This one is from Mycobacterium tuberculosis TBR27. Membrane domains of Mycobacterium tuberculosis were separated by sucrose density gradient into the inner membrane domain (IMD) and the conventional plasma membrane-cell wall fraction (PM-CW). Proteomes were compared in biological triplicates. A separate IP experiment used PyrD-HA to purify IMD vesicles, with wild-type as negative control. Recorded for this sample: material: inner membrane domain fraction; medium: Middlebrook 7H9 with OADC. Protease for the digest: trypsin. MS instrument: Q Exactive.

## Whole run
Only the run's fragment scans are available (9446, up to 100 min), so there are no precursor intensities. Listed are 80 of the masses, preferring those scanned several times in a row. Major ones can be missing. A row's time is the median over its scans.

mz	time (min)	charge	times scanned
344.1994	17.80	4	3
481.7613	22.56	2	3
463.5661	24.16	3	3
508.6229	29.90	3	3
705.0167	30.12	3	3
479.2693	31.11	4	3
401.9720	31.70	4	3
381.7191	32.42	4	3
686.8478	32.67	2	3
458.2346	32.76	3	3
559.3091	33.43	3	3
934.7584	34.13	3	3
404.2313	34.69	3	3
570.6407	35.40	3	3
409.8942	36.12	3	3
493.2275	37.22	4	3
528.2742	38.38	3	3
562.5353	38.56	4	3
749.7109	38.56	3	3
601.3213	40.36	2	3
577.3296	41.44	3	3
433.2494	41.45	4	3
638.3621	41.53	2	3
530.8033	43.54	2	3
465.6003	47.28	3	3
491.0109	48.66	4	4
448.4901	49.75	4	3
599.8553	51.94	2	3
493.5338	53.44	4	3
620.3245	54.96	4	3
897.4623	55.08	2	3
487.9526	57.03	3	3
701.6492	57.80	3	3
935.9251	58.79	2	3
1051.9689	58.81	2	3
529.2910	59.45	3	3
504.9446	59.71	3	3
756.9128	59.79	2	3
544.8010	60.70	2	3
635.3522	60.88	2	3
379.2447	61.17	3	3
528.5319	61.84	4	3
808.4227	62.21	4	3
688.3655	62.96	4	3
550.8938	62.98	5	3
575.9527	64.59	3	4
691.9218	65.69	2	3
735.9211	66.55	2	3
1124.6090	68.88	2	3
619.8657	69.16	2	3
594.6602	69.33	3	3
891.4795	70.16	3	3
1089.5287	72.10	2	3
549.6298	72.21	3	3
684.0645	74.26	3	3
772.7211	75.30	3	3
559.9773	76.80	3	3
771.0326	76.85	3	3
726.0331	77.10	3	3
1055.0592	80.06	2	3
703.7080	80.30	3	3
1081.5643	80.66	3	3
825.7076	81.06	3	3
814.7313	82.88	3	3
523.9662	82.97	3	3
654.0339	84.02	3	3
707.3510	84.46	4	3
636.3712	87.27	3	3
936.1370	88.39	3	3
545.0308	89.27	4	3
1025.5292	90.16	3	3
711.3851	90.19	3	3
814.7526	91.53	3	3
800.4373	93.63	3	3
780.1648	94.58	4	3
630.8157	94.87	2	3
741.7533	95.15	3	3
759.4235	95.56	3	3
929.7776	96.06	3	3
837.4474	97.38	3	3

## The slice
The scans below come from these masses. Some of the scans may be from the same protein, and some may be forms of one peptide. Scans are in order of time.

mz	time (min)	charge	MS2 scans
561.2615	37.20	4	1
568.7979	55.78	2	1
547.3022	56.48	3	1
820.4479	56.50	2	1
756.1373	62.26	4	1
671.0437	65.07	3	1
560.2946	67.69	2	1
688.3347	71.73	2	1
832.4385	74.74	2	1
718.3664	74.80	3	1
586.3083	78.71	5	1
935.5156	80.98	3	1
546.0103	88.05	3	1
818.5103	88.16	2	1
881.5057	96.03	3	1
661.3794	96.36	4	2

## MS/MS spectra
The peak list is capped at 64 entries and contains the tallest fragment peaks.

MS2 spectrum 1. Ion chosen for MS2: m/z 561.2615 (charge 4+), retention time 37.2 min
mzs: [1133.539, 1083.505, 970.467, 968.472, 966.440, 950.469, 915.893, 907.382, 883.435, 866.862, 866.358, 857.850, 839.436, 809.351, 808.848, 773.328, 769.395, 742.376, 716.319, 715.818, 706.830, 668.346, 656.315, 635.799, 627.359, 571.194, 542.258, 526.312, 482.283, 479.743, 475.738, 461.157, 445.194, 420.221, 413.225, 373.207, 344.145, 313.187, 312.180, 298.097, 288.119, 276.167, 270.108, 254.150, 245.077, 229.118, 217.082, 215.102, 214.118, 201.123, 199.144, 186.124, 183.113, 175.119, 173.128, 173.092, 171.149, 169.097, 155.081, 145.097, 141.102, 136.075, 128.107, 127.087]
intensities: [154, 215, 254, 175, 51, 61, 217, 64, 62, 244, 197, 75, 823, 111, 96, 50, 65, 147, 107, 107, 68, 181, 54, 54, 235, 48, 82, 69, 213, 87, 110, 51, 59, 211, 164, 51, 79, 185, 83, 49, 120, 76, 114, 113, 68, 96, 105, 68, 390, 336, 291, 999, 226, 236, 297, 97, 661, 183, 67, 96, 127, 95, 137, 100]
Best candidate: NVVVVDADC(+57.02)HYSNTGEGLHR
How sure: 99%
Other contenders: none in contention
Protein: Aminopeptidase N (pepN, A0A045JNU4)
Ion assignments: 175.119 y1; 312.180 y2; 482.283 y4; 668.346 y6; 769.395 y7; 883.435 y8; 970.467 y9; 1133.539 y10; 635.799 y11++; 715.818 y12++; 773.328 y13++; 808.848 y14++; 866.358 y15++; 915.893 y16++; 214.118 b2; 313.187 b3; 857.850 y15-NH3++; 907.382 y16-NH3++; 186.124 a2; 270.108 int TGE-H2O; 288.119 int TGE; 461.157 int C(+57.02)HY; 136.075 Y immonium; 716.319 y12++ 13C; 809.351 y14++ 13C; 866.862 y15++ 13C

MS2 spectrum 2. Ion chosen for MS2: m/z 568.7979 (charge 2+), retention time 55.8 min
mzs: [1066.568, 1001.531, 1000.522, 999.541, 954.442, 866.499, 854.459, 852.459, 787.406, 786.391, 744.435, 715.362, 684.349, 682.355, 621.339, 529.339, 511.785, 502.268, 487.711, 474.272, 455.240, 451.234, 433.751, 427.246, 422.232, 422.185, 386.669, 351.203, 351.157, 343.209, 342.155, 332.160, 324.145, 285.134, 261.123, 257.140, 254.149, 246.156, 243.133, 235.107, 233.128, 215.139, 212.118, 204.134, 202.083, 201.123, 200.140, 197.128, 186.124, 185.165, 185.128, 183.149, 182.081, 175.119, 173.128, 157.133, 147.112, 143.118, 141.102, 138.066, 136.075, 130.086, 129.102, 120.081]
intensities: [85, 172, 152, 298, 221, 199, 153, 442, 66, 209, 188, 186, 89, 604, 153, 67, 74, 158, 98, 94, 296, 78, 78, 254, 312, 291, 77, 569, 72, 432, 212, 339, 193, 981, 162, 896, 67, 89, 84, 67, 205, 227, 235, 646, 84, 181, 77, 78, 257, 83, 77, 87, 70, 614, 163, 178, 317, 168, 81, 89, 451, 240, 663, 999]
Best candidate: HFGLPYAFGK
How sure: 99%
Other contenders: none in contention
Protein: Aminopeptidase N (pepN, A0A045JNU4)
Ion assignments: 147.112 y1; 204.134 y2; 351.203 y3; 682.355 y6; 852.459 y8; 285.134 b2; 342.155 b3; 455.240 b4; 715.362 b6; 786.391 b7; 129.102 y1-H2O; 130.086 y1-NH3; 186.124 y2-H2O; 324.145 b3-H2O; 257.140 a2; 427.246 a4; 233.128 int PY-CO; 235.107 int YA; 261.123 int PY; 332.160 int PYA; 120.081 F immonium; 136.075 Y immonium; 787.406 b7 13C

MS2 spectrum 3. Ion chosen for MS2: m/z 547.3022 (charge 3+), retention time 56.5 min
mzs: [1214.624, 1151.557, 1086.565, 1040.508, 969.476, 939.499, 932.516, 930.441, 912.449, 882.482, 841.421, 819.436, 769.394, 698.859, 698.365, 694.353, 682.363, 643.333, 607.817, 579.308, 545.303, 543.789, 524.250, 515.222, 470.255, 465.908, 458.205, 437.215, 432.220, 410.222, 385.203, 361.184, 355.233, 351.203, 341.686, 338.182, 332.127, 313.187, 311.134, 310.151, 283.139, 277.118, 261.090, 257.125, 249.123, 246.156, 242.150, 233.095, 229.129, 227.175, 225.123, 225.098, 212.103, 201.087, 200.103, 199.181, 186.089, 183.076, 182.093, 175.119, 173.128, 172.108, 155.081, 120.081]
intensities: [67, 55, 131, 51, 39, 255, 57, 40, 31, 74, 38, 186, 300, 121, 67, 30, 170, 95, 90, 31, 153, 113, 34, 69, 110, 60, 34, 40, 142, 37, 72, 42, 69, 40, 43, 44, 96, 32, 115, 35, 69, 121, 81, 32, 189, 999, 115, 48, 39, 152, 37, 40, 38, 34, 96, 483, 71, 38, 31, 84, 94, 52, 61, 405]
Best candidate: ILQAGAFGLSHIADAR
How sure: 99%
Other contenders: none in contention
Protein: CAAX amino terminal protease self-immunity (A4S10_00851, A0A045H5N4)
Ion assignments: 175.119 y1; 246.156 y2; 361.184 y3; 432.220 y4; 545.303 y5; 682.363 y6; 341.686 y6++; 769.394 y7; 385.203 y7++; 882.482 y8; 939.499 y9; 470.255 y9++; 1086.565 y10; 543.789 y10++; 579.308 y11++; 1214.624 y12; 607.817 y12++; 643.333 y13++; 227.175 b2; 355.233 b3; 229.129 y2-NH3; 698.365 y14-H2O++; 698.859 y14-NH3++; 199.181 a2; 172.108 int QA-CO; 200.103 int QA; 225.098 int SH; 242.150 int LQ; 257.125 int QAG; 313.187 int LQA; 338.182 int LSH; 437.215 int HIAD; 120.081 F immonium

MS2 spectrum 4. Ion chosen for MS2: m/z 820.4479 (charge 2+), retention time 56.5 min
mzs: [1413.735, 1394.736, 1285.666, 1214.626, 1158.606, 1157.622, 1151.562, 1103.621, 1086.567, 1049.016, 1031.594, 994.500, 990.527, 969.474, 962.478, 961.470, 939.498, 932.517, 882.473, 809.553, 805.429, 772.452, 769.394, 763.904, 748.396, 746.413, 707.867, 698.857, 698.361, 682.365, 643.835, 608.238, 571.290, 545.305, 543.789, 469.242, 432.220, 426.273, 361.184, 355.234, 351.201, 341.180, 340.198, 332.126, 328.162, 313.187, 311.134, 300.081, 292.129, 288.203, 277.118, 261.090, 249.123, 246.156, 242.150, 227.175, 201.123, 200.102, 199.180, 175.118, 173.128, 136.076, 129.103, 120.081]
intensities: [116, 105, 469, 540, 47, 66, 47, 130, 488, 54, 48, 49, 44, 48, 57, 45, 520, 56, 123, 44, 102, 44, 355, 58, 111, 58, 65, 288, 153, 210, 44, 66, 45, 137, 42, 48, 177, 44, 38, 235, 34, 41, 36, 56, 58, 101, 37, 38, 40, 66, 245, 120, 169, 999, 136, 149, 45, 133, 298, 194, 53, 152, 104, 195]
The same neutral mass as scan 3, at another charge and at about the same time. Recurring here: scan 3's y5, y6, y7, y8, y9, y10, y10++ and y12.
Best candidate: ILQAGAFGLSHIADAR
How sure: 99%
Other contenders: none in contention
Protein: CAAX amino terminal protease self-immunity (A4S10_00851, A0A045H5N4)
Ion assignments: 175.118 y1; 246.156 y2; 361.184 y3; 432.220 y4; 545.305 y5; 682.365 y6; 769.394 y7; 882.473 y8; 939.498 y9; 1086.567 y10; 543.789 y10++; 1157.622 y11; 1214.626 y12; 1285.666 y13; 1413.735 y14; 763.904 y15++; 227.175 b2; 355.234 b3; 426.273 b4; 1394.736 b14; 698.361 y14-H2O++; 698.857 y14-NH3++; 199.180 a2; 173.128 int LS-CO; 200.102 int QA; 201.123 int LS; 242.150 int LQ; 313.187 int LQA; 328.162 int QAGA; 120.081 F immonium; 1158.606 y11 13C

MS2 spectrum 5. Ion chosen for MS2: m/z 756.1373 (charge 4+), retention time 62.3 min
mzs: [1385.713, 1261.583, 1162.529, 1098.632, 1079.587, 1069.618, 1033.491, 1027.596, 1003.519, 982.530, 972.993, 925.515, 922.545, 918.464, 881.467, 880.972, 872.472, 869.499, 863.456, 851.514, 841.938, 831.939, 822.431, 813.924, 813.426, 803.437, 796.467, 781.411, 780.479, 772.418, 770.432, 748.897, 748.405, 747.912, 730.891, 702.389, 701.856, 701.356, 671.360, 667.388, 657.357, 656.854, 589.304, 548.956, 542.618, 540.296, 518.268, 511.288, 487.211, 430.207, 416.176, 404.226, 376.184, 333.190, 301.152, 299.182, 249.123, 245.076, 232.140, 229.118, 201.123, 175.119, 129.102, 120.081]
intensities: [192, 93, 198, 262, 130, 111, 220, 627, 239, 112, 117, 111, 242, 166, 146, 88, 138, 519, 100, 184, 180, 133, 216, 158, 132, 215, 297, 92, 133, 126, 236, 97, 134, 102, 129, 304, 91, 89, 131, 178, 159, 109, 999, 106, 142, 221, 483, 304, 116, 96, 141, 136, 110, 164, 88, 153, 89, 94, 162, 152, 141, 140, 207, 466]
Best candidate: AARPQFVVKDEAFTTVVEDDTLANATGR
How sure: 99%
Other contenders: none in contention
Protein: Aminopeptidase N (pepN, A0A045JNU4)
Ion assignments: 175.119 y1; 232.140 y2; 333.190 y3; 404.226 y4; 518.268 y5; 589.304 y6; 702.389 y7; 803.437 y8; 918.464 y9; 1033.491 y10; 1162.529 y11; 299.182 b3; 671.360 b6; 770.432 b7; 869.499 b8; 656.854 b12++; 880.972 b16++; 822.431 b15-H2O++; 201.123 int TV; 229.118 int VE; 245.076 int DE; 249.123 int FT; 120.081 F immonium; 657.357 b12++ 13C; 881.467 b16++ 13C

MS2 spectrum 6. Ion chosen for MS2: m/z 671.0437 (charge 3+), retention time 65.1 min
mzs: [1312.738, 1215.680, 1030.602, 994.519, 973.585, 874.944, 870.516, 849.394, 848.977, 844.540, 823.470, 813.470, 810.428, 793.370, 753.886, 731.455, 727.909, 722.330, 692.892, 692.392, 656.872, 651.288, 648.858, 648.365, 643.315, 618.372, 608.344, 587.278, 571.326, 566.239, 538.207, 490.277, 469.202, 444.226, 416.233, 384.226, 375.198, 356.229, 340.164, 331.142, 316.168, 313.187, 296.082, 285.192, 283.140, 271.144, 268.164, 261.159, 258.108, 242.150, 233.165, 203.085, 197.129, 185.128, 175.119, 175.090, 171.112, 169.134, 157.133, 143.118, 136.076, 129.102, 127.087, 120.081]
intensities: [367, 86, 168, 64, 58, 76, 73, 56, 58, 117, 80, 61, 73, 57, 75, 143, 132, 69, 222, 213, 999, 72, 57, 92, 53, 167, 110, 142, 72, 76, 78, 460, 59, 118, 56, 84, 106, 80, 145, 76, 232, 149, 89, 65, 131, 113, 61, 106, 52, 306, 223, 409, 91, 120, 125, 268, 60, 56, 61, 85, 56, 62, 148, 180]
Best candidate: AMIAGIAAPGQGELLKPFAR
How sure: 99%
Other contenders: none in contention
Protein: Aminopeptidase N (pepN, A0A045JNU4)
Ion assignments: 175.119 y1; 490.277 y4; 618.372 y5; 731.455 y6; 844.540 y7; 973.585 y8; 1030.602 y9; 1215.680 y11; 608.344 y11++; 1312.738 y12; 656.872 y12++; 692.392 y13++; 727.909 y14++; 203.085 b2; 316.168 b3; 444.226 b5; 571.326 y10-NH3++; 175.090 a2; 416.233 a5; 143.118 int GI-CO; 157.133 int IA-CO; 171.112 int GI; 185.128 int IA; 242.150 int IAG; 283.140 int PGQ; 313.187 int AGIA; 340.164 int PGQG; 469.202 int PGQGE; 120.081 F immonium; 692.892 y13++ 13C

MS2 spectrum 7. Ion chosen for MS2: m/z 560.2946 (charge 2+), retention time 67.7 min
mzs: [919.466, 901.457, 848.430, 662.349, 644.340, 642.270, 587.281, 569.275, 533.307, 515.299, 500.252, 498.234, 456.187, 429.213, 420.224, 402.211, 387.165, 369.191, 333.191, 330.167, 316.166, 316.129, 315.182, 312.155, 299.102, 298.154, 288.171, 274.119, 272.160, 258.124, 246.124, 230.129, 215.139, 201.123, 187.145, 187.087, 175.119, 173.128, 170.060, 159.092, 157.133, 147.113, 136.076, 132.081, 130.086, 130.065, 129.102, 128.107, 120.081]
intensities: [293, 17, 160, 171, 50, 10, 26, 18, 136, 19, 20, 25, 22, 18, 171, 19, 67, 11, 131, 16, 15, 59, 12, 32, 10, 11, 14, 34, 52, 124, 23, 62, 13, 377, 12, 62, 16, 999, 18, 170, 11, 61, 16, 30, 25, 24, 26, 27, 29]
Best candidate: SLAWELSWK
How sure: 99%
Other contenders: none in contention
Protein: Uncharacterized protein Rv0493c (Rv0493c, P9WKU7)
Ion assignments: 147.113 y1; 333.191 y2; 420.224 y3; 533.307 y4; 662.349 y5; 848.430 y6; 919.466 y7; 201.123 b2; 272.160 b3; 587.281 b5; 129.102 y1-H2O; 130.086 y1-NH3; 315.182 y2-H2O; 316.166 y2-NH3; 402.211 y3-H2O; 515.299 y4-H2O; 644.340 y5-H2O; 901.457 y7-H2O; 569.275 b5-H2O; 173.128 a2; 230.129 int AW-CO; 246.124 int SW-CO; 258.124 int AW; 274.119 int SW; 312.155 int ELS-H2O; 316.129 int WE; 330.167 int ELS; 387.165 int AWE; 429.213 int WEL; 500.252 int LAWE; 159.092 W immonium

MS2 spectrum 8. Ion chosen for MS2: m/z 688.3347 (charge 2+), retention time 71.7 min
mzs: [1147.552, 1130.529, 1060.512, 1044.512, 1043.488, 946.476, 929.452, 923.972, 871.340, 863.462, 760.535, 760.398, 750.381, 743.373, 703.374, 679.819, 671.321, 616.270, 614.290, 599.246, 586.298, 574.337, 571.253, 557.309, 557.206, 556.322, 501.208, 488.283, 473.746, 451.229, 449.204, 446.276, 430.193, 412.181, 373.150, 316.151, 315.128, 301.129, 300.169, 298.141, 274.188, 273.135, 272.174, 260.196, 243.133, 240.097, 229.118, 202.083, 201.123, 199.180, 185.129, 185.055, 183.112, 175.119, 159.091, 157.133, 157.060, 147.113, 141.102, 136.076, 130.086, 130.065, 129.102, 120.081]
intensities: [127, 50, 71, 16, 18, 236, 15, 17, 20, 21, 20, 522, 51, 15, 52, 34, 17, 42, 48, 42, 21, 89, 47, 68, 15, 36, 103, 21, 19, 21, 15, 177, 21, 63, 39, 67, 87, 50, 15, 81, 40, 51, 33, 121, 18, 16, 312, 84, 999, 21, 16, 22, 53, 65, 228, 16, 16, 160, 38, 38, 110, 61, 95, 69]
Best candidate: DLSNWGEQWLK
How sure: 99%
Other contenders: none in contention
Protein: Aminopeptidase N (pepN, A0A045JNU4)
Ion assignments: 147.113 y1; 260.196 y2; 446.276 y3; 574.337 y4; 703.374 y5; 760.398 y6; 946.476 y7; 473.746 y7++; 1060.512 y8; 1147.552 y9; 229.118 b2; 316.151 b3; 430.193 b4; 616.270 b5; 129.102 y1-H2O; 130.086 y1-NH3; 556.322 y4-H2O; 557.309 y4-NH3; 743.373 y6-NH3; 929.452 y7-NH3; 1043.488 y8-NH3; 1130.529 y9-NH3; 298.141 b3-H2O; 412.181 b4-H2O; 599.246 b5-NH3; 201.123 a2; 679.819 precursor-NH3++; 202.083 int SN; 272.174 int WL-CO; 273.135 int NW-CO; 300.169 int WL; 301.129 int NW; 315.128 int GEQ; 373.150 int WGE; 501.208 int WGEQ; 159.091 W immonium

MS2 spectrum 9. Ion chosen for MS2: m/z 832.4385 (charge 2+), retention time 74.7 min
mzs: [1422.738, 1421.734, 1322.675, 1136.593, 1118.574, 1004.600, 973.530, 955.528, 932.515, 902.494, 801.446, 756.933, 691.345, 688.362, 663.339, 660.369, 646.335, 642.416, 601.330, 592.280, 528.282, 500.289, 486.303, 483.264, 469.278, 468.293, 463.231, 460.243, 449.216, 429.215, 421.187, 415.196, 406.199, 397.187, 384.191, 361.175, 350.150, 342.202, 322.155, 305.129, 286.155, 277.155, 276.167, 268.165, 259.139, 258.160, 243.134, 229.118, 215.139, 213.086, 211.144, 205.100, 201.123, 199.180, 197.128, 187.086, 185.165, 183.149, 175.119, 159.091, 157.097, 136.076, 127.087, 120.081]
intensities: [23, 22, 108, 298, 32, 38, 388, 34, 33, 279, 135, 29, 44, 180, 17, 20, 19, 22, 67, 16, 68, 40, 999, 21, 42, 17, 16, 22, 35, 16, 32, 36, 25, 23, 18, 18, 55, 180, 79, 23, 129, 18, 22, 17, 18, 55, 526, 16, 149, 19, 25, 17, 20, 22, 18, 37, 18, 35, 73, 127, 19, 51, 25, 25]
Best candidate: LEVWYATLSDPLTR
How sure: 99%
Other contenders: none in contention
Protein: Uncharacterized protein Rv0493c (Rv0493c, P9WKU7)
Ion assignments: 175.119 y1; 276.167 y2; 486.303 y4; 601.330 y5; 688.362 y6; 801.446 y7; 902.494 y8; 973.530 y9; 1136.593 y10; 1322.675 y11; 1421.734 y12; 243.134 b2; 342.202 b3; 528.282 b4; 691.345 b5; 258.160 y2-H2O; 259.139 y2-NH3; 468.293 y4-H2O; 469.278 y4-NH3; 955.528 y9-H2O; 1118.574 y10-H2O; 215.139 a2; 500.289 a4; 183.149 int PL-CO; 201.123 int LS; 211.144 int PL; 213.086 int DP; 229.118 int EV; 286.155 int VW; 322.155 int WY-CO; 350.150 int WY; 397.187 int EVW-H2O; 415.196 int EVW; 421.187 int WYA; 449.216 int VWY; 136.076 Y immonium; 159.091 W immonium; 1422.738 y12 13C

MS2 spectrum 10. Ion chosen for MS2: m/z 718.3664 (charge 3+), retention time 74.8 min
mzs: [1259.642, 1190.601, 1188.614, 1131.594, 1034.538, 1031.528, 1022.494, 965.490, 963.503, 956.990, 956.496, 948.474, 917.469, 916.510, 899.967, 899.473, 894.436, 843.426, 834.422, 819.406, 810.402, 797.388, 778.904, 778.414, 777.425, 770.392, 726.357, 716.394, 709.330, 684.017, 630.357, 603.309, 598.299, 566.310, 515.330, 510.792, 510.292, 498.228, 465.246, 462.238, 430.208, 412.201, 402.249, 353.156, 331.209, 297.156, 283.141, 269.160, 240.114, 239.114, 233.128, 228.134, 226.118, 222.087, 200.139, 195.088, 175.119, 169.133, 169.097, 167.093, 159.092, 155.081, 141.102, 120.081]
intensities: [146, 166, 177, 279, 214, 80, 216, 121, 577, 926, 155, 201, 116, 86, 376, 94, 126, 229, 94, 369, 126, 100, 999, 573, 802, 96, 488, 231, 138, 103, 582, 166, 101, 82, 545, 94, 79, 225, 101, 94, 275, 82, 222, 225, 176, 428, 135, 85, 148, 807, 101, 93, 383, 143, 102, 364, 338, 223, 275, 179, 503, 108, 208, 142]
Best candidate: FGPQPAQPAAGPAWFDIAGVR
How sure: 99%
Other contenders: none in contention
Protein: Uncharacterized protein Rv0493c (Rv0493c, P9WKU7)
Ion assignments: 175.119 y1; 331.209 y3; 402.249 y4; 515.330 y5; 630.357 y6; 777.425 y7; 963.503 y8; 1034.538 y9; 1131.594 y10; 1188.614 y11; 1259.642 y12; 430.208 b4; 598.299 b6; 726.357 b7; 965.490 b10; 1190.601 b13; 917.469 y18-H2O++; 412.201 b4-H2O; 709.330 b7-NH3; 141.102 int PA-CO; 155.081 int GP; 169.097 int PA; 226.118 int PQ; 228.134 int AGV; 283.141 int GPQ; 297.156 int QPA; 465.246 int PAQPA; 120.081 F immonium; 159.092 W immonium

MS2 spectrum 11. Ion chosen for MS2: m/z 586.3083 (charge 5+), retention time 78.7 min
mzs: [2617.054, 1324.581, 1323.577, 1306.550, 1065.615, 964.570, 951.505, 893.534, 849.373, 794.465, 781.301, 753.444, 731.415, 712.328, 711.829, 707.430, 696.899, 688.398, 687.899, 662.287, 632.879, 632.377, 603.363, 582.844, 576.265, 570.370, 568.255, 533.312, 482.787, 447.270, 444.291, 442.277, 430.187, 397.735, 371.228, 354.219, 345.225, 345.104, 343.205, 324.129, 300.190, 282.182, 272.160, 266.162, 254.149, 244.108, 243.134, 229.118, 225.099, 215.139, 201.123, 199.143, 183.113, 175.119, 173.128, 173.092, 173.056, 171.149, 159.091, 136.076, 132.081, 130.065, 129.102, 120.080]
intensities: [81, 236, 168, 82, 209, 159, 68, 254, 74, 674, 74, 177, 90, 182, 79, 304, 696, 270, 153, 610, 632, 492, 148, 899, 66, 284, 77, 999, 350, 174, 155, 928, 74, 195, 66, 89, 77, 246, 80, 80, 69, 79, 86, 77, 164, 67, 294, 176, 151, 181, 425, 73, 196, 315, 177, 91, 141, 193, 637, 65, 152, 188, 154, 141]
Best candidate: WGWIHADLGDGDVLEVVTAVSHKPGLR
How sure: 99%
Other contenders: none in contention
Protein: Uncharacterized protein Rv0493c (Rv0493c, P9WKU7)
Ion assignments: 175.119 y1; 345.225 y3; 442.277 y4; 570.370 y5; 707.430 y6; 354.219 y6++; 794.465 y7; 397.735 y7++; 893.534 y8; 447.270 y8++; 964.570 y9; 482.787 y9++; 1065.615 y10; 533.312 y10++; 582.844 y11++; 632.377 y12++; 696.899 y13++; 753.444 y14++; 244.108 b2; 430.187 b3; 576.265 b10++; 1323.577 b12; 662.287 b12++; 711.829 b13++; 687.899 y13-H2O++; 171.149 int VV-CO; 173.056 int GD; 173.092 int TA; 173.128 int VT-CO; 183.113 int VT-H2O; 199.143 int VV; 201.123 int VT; 215.139 int LE-CO; 225.099 int SH; 229.118 int DL; 243.134 int LE; 254.149 int VTA-H2O; 266.162 int HK; 272.160 int VTA; 282.182 int VVT-H2O; 300.190 int VVT; 324.129 int HAD; 345.104 int GDGD; 371.228 int VVTA; 159.091 W immonium; 632.879 y12++ 13C; 1324.581 b12 13C

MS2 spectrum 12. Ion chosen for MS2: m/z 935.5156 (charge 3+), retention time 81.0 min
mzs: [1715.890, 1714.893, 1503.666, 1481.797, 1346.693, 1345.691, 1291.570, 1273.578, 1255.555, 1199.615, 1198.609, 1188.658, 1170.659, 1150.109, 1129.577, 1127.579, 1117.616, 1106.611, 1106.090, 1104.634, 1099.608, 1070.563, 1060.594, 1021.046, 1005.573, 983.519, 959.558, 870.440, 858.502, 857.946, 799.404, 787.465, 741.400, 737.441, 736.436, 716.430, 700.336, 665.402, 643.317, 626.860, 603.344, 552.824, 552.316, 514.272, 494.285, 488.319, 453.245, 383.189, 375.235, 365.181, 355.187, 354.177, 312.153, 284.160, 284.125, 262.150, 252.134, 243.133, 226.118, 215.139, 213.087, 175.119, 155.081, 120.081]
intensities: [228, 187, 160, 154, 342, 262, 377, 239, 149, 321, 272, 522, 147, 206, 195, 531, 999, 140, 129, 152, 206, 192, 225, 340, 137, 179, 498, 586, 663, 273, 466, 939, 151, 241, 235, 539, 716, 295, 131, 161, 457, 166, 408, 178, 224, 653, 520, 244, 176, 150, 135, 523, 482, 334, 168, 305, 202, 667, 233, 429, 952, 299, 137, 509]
Best candidate: ELLPGAQVVIAPTAVFAGSLAVGETTHR
How sure: 90%
Other contenders: none in contention
Protein: Uncharacterized protein Rv0493c (Rv0493c, P9WKU7)
Ion assignments: 175.119 y1; 514.272 y4; 643.317 y5; 700.336 y6; 799.404 y7; 870.440 y8; 983.519 y9; 1070.563 y10; 1127.579 y11; 1198.609 y12; 1345.691 y13; 243.133 b2; 215.139 a2; 226.118 int PGA; 354.177 int PGAQ; 453.245 int PGAQV; 552.316 int PGAQVV; 120.081 F immonium; 1199.615 y12 13C; 1346.693 y13 13C

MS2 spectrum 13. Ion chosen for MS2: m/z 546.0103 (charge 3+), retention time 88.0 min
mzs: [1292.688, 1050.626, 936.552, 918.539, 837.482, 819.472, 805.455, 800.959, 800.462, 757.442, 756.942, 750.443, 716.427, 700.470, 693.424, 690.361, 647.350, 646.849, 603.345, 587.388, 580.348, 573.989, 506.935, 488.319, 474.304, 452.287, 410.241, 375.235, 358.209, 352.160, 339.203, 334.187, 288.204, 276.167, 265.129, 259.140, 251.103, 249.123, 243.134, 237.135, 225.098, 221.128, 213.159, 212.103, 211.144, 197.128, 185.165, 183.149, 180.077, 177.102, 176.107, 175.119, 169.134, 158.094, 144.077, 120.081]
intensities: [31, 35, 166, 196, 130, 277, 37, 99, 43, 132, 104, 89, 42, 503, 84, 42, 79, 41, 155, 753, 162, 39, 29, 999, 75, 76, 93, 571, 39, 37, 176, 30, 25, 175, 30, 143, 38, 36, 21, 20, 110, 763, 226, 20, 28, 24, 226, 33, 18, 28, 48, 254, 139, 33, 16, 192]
Best candidate: IPLQAGLGSVLVLVTR
How sure: 98%
Other contenders: none in contention
Protein: CAAX amino terminal protease self-immunity (A4S10_00851, A0A045H5N4)
Ion assignments: 175.119 y1; 276.167 y2; 375.235 y3; 488.319 y4; 587.388 y5; 700.470 y6; 211.144 b2; 452.287 b4; 580.348 b6; 693.424 b7; 750.443 b8; 837.482 b9; 936.552 b10; 158.094 y1-NH3; 259.140 y2-NH3; 358.209 y3-NH3; 819.472 b9-H2O; 918.539 b10-H2O; 183.149 a2; 185.165 int VL-CO; 213.159 int VL; 339.203 int PLQ; 410.241 int PLQA

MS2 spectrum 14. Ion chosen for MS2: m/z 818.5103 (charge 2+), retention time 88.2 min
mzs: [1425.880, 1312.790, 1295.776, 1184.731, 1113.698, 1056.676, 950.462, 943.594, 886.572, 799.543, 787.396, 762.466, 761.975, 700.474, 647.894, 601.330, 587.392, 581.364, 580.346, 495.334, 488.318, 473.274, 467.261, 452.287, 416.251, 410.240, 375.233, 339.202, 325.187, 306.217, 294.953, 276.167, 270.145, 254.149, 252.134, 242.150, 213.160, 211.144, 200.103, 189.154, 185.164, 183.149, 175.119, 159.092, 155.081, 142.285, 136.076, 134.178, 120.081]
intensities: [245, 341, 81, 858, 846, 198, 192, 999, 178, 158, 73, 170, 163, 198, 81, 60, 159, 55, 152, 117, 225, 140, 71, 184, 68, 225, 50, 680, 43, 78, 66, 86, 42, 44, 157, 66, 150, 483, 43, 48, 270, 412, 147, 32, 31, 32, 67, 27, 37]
The same neutral mass as scan 13, in a different charge state and at about the same time. The peaks in common include that scan's b4, b6, y1, y2, y3, y4, y5 and y6.
Best candidate: IPLQAGLGSVLVLVTR
How sure: 99%
Other contenders: none in contention
Protein: CAAX amino terminal protease self-immunity (A4S10_00851, A0A045H5N4)
Ion assignments: 175.119 y1; 276.167 y2; 375.233 y3; 488.318 y4; 587.392 y5; 700.474 y6; 799.543 y7; 886.572 y8; 943.594 y9; 1056.676 y10; 1113.698 y11; 1184.731 y12; 1312.790 y13; 1425.880 y14; 761.975 y15++; 211.144 b2; 452.287 b4; 580.346 b6; 1295.776 y13-NH3; 647.894 y13-H2O++; 306.217 b3-H2O; 183.149 a2; 185.164 int VL-CO; 200.103 int QA; 213.160 int VL; 242.150 int LQ; 339.202 int PLQ; 410.240 int PLQA; 467.261 int PLQAG; 762.466 y15++ 13C

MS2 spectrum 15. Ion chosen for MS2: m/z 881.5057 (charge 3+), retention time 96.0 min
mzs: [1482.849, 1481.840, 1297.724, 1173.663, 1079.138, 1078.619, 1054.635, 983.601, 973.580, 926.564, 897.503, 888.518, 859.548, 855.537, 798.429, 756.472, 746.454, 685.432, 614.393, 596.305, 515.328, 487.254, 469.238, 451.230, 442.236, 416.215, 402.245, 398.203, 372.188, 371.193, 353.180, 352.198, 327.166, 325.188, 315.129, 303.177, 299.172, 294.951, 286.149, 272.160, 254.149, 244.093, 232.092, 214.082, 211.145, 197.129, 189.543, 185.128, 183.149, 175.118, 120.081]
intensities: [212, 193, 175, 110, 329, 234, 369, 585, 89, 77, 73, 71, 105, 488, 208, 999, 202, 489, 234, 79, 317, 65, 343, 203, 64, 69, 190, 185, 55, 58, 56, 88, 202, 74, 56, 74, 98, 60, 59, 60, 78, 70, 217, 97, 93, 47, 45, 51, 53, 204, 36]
Best candidate: SGSLAAPLLTHLAINEAGAVAAVLVQR
How sure: 99%
Other contenders: none in contention
Protein: CAAX amino terminal protease self-immunity (A4S10_00851, A0A045H5N4)
Ion assignments: 175.118 y1; 303.177 y2; 402.245 y3; 515.328 y4; 614.393 y5; 685.432 y6; 756.472 y7; 855.537 y8; 926.564 y9; 983.601 y10; 1054.635 y11; 1297.724 y13; 1481.840 y15; 1078.619 y21++; 232.092 b3; 416.215 b5; 487.254 b6; 286.149 y2-NH3; 214.082 b3-H2O; 327.166 b4-H2O; 398.203 b5-H2O; 469.238 b6-H2O; 183.149 int PL-CO; 185.128 int LA; 211.145 int PL; 244.093 int NE; 254.149 int SLA-H2O; 272.160 int SLA; 299.172 int AIN; 315.129 int NEA; 352.198 int LTH; 1079.138 y21++ 13C; 1482.849 y15 13C

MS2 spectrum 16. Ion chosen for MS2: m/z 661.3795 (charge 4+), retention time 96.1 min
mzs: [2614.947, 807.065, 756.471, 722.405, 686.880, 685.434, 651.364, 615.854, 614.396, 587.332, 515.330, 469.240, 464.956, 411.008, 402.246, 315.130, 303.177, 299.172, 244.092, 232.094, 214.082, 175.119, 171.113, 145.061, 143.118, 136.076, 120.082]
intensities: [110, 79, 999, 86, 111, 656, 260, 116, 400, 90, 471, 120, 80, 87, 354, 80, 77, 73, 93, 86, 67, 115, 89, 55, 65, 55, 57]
The same neutral mass as scan 15, in a different charge state and at about the same time. Recurring here: that scan's b3, y1, y2, y3, y4, y5, y6 and y7.
Best candidate: SGSLAAPLLTHLAINEAGAVAAVLVQR
How sure: 90%
Other contenders: none in contention
Protein: CAAX amino terminal protease self-immunity (A4S10_00851, A0A045H5N4)
Ion assignments: 175.119 y1; 303.177 y2; 402.246 y3; 515.330 y4; 614.396 y5; 685.434 y6; 756.471 y7; 145.061 b2; 232.094 b3; 214.082 b3-H2O; 469.240 b6-H2O; 143.118 int AV-CO; 171.113 int AV; 244.092 int NE; 299.172 int AIN; 315.130 int NEA

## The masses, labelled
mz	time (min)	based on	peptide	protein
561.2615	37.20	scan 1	NVVVVDADC(+57.02)HYSNTGEGLHR	pepN
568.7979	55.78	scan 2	HFGLPYAFGK	pepN
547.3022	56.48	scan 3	ILQAGAFGLSHIADAR	CAAX amino terminal protease self-immunity (A0A045H5N4)
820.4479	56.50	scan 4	ILQAGAFGLSHIADAR	CAAX amino terminal protease self-immunity (A0A045H5N4)
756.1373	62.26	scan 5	AARPQFVVKDEAFTTVVEDDTLANATGR	pepN
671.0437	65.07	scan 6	AMIAGIAAPGQGELLKPFAR	pepN
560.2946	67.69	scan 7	SLAWELSWK	Rv0493c
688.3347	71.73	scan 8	DLSNWGEQWLK	pepN
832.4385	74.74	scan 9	LEVWYATLSDPLTR	Rv0493c
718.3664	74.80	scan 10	FGPQPAQPAAGPAWFDIAGVR	Rv0493c
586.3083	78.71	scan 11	WGWIHADLGDGDVLEVVTAVSHKPGLR	Rv0493c
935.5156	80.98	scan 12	ELLPGAQVVIAPTAVFAGSLAVGETTHR	Rv0493c
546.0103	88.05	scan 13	IPLQAGLGSVLVLVTR	CAAX amino terminal protease self-immunity (A0A045H5N4)
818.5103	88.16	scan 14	IPLQAGLGSVLVLVTR	CAAX amino terminal protease self-immunity (A0A045H5N4)
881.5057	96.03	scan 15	SGSLAAPLLTHLAINEAGAVAAVLVQR	CAAX amino terminal protease self-immunity (A0A045H5N4)
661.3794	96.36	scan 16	SGSLAAPLLTHLAINEAGAVAAVLVQR	CAAX amino terminal protease self-immunity (A0A045H5N4)

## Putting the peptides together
- Scans 1, 2, 5, 6 and 8: 5 peptides of Aminopeptidase N (pepN, A0A045JNU4). These scans cover residues 96-115, 244-253, 436-446 and 738-785 of its 861 residues.
- Scans 3, 4, 13, 14, 15 and 16: 3 peptides of CAAX amino terminal protease self-immunity (A4S10_00851, A0A045H5N4). These scans cover residues 29-44, 133-148 and 175-201 of its 209 residues.
- Scans 7, 9, 10, 11 and 12: 5 peptides of Uncharacterized protein Rv0493c (Rv0493c, P9WKU7). These scans cover residues 33-46, 83-103, 115-123, 140-167 and 187-213 of its 329 residues.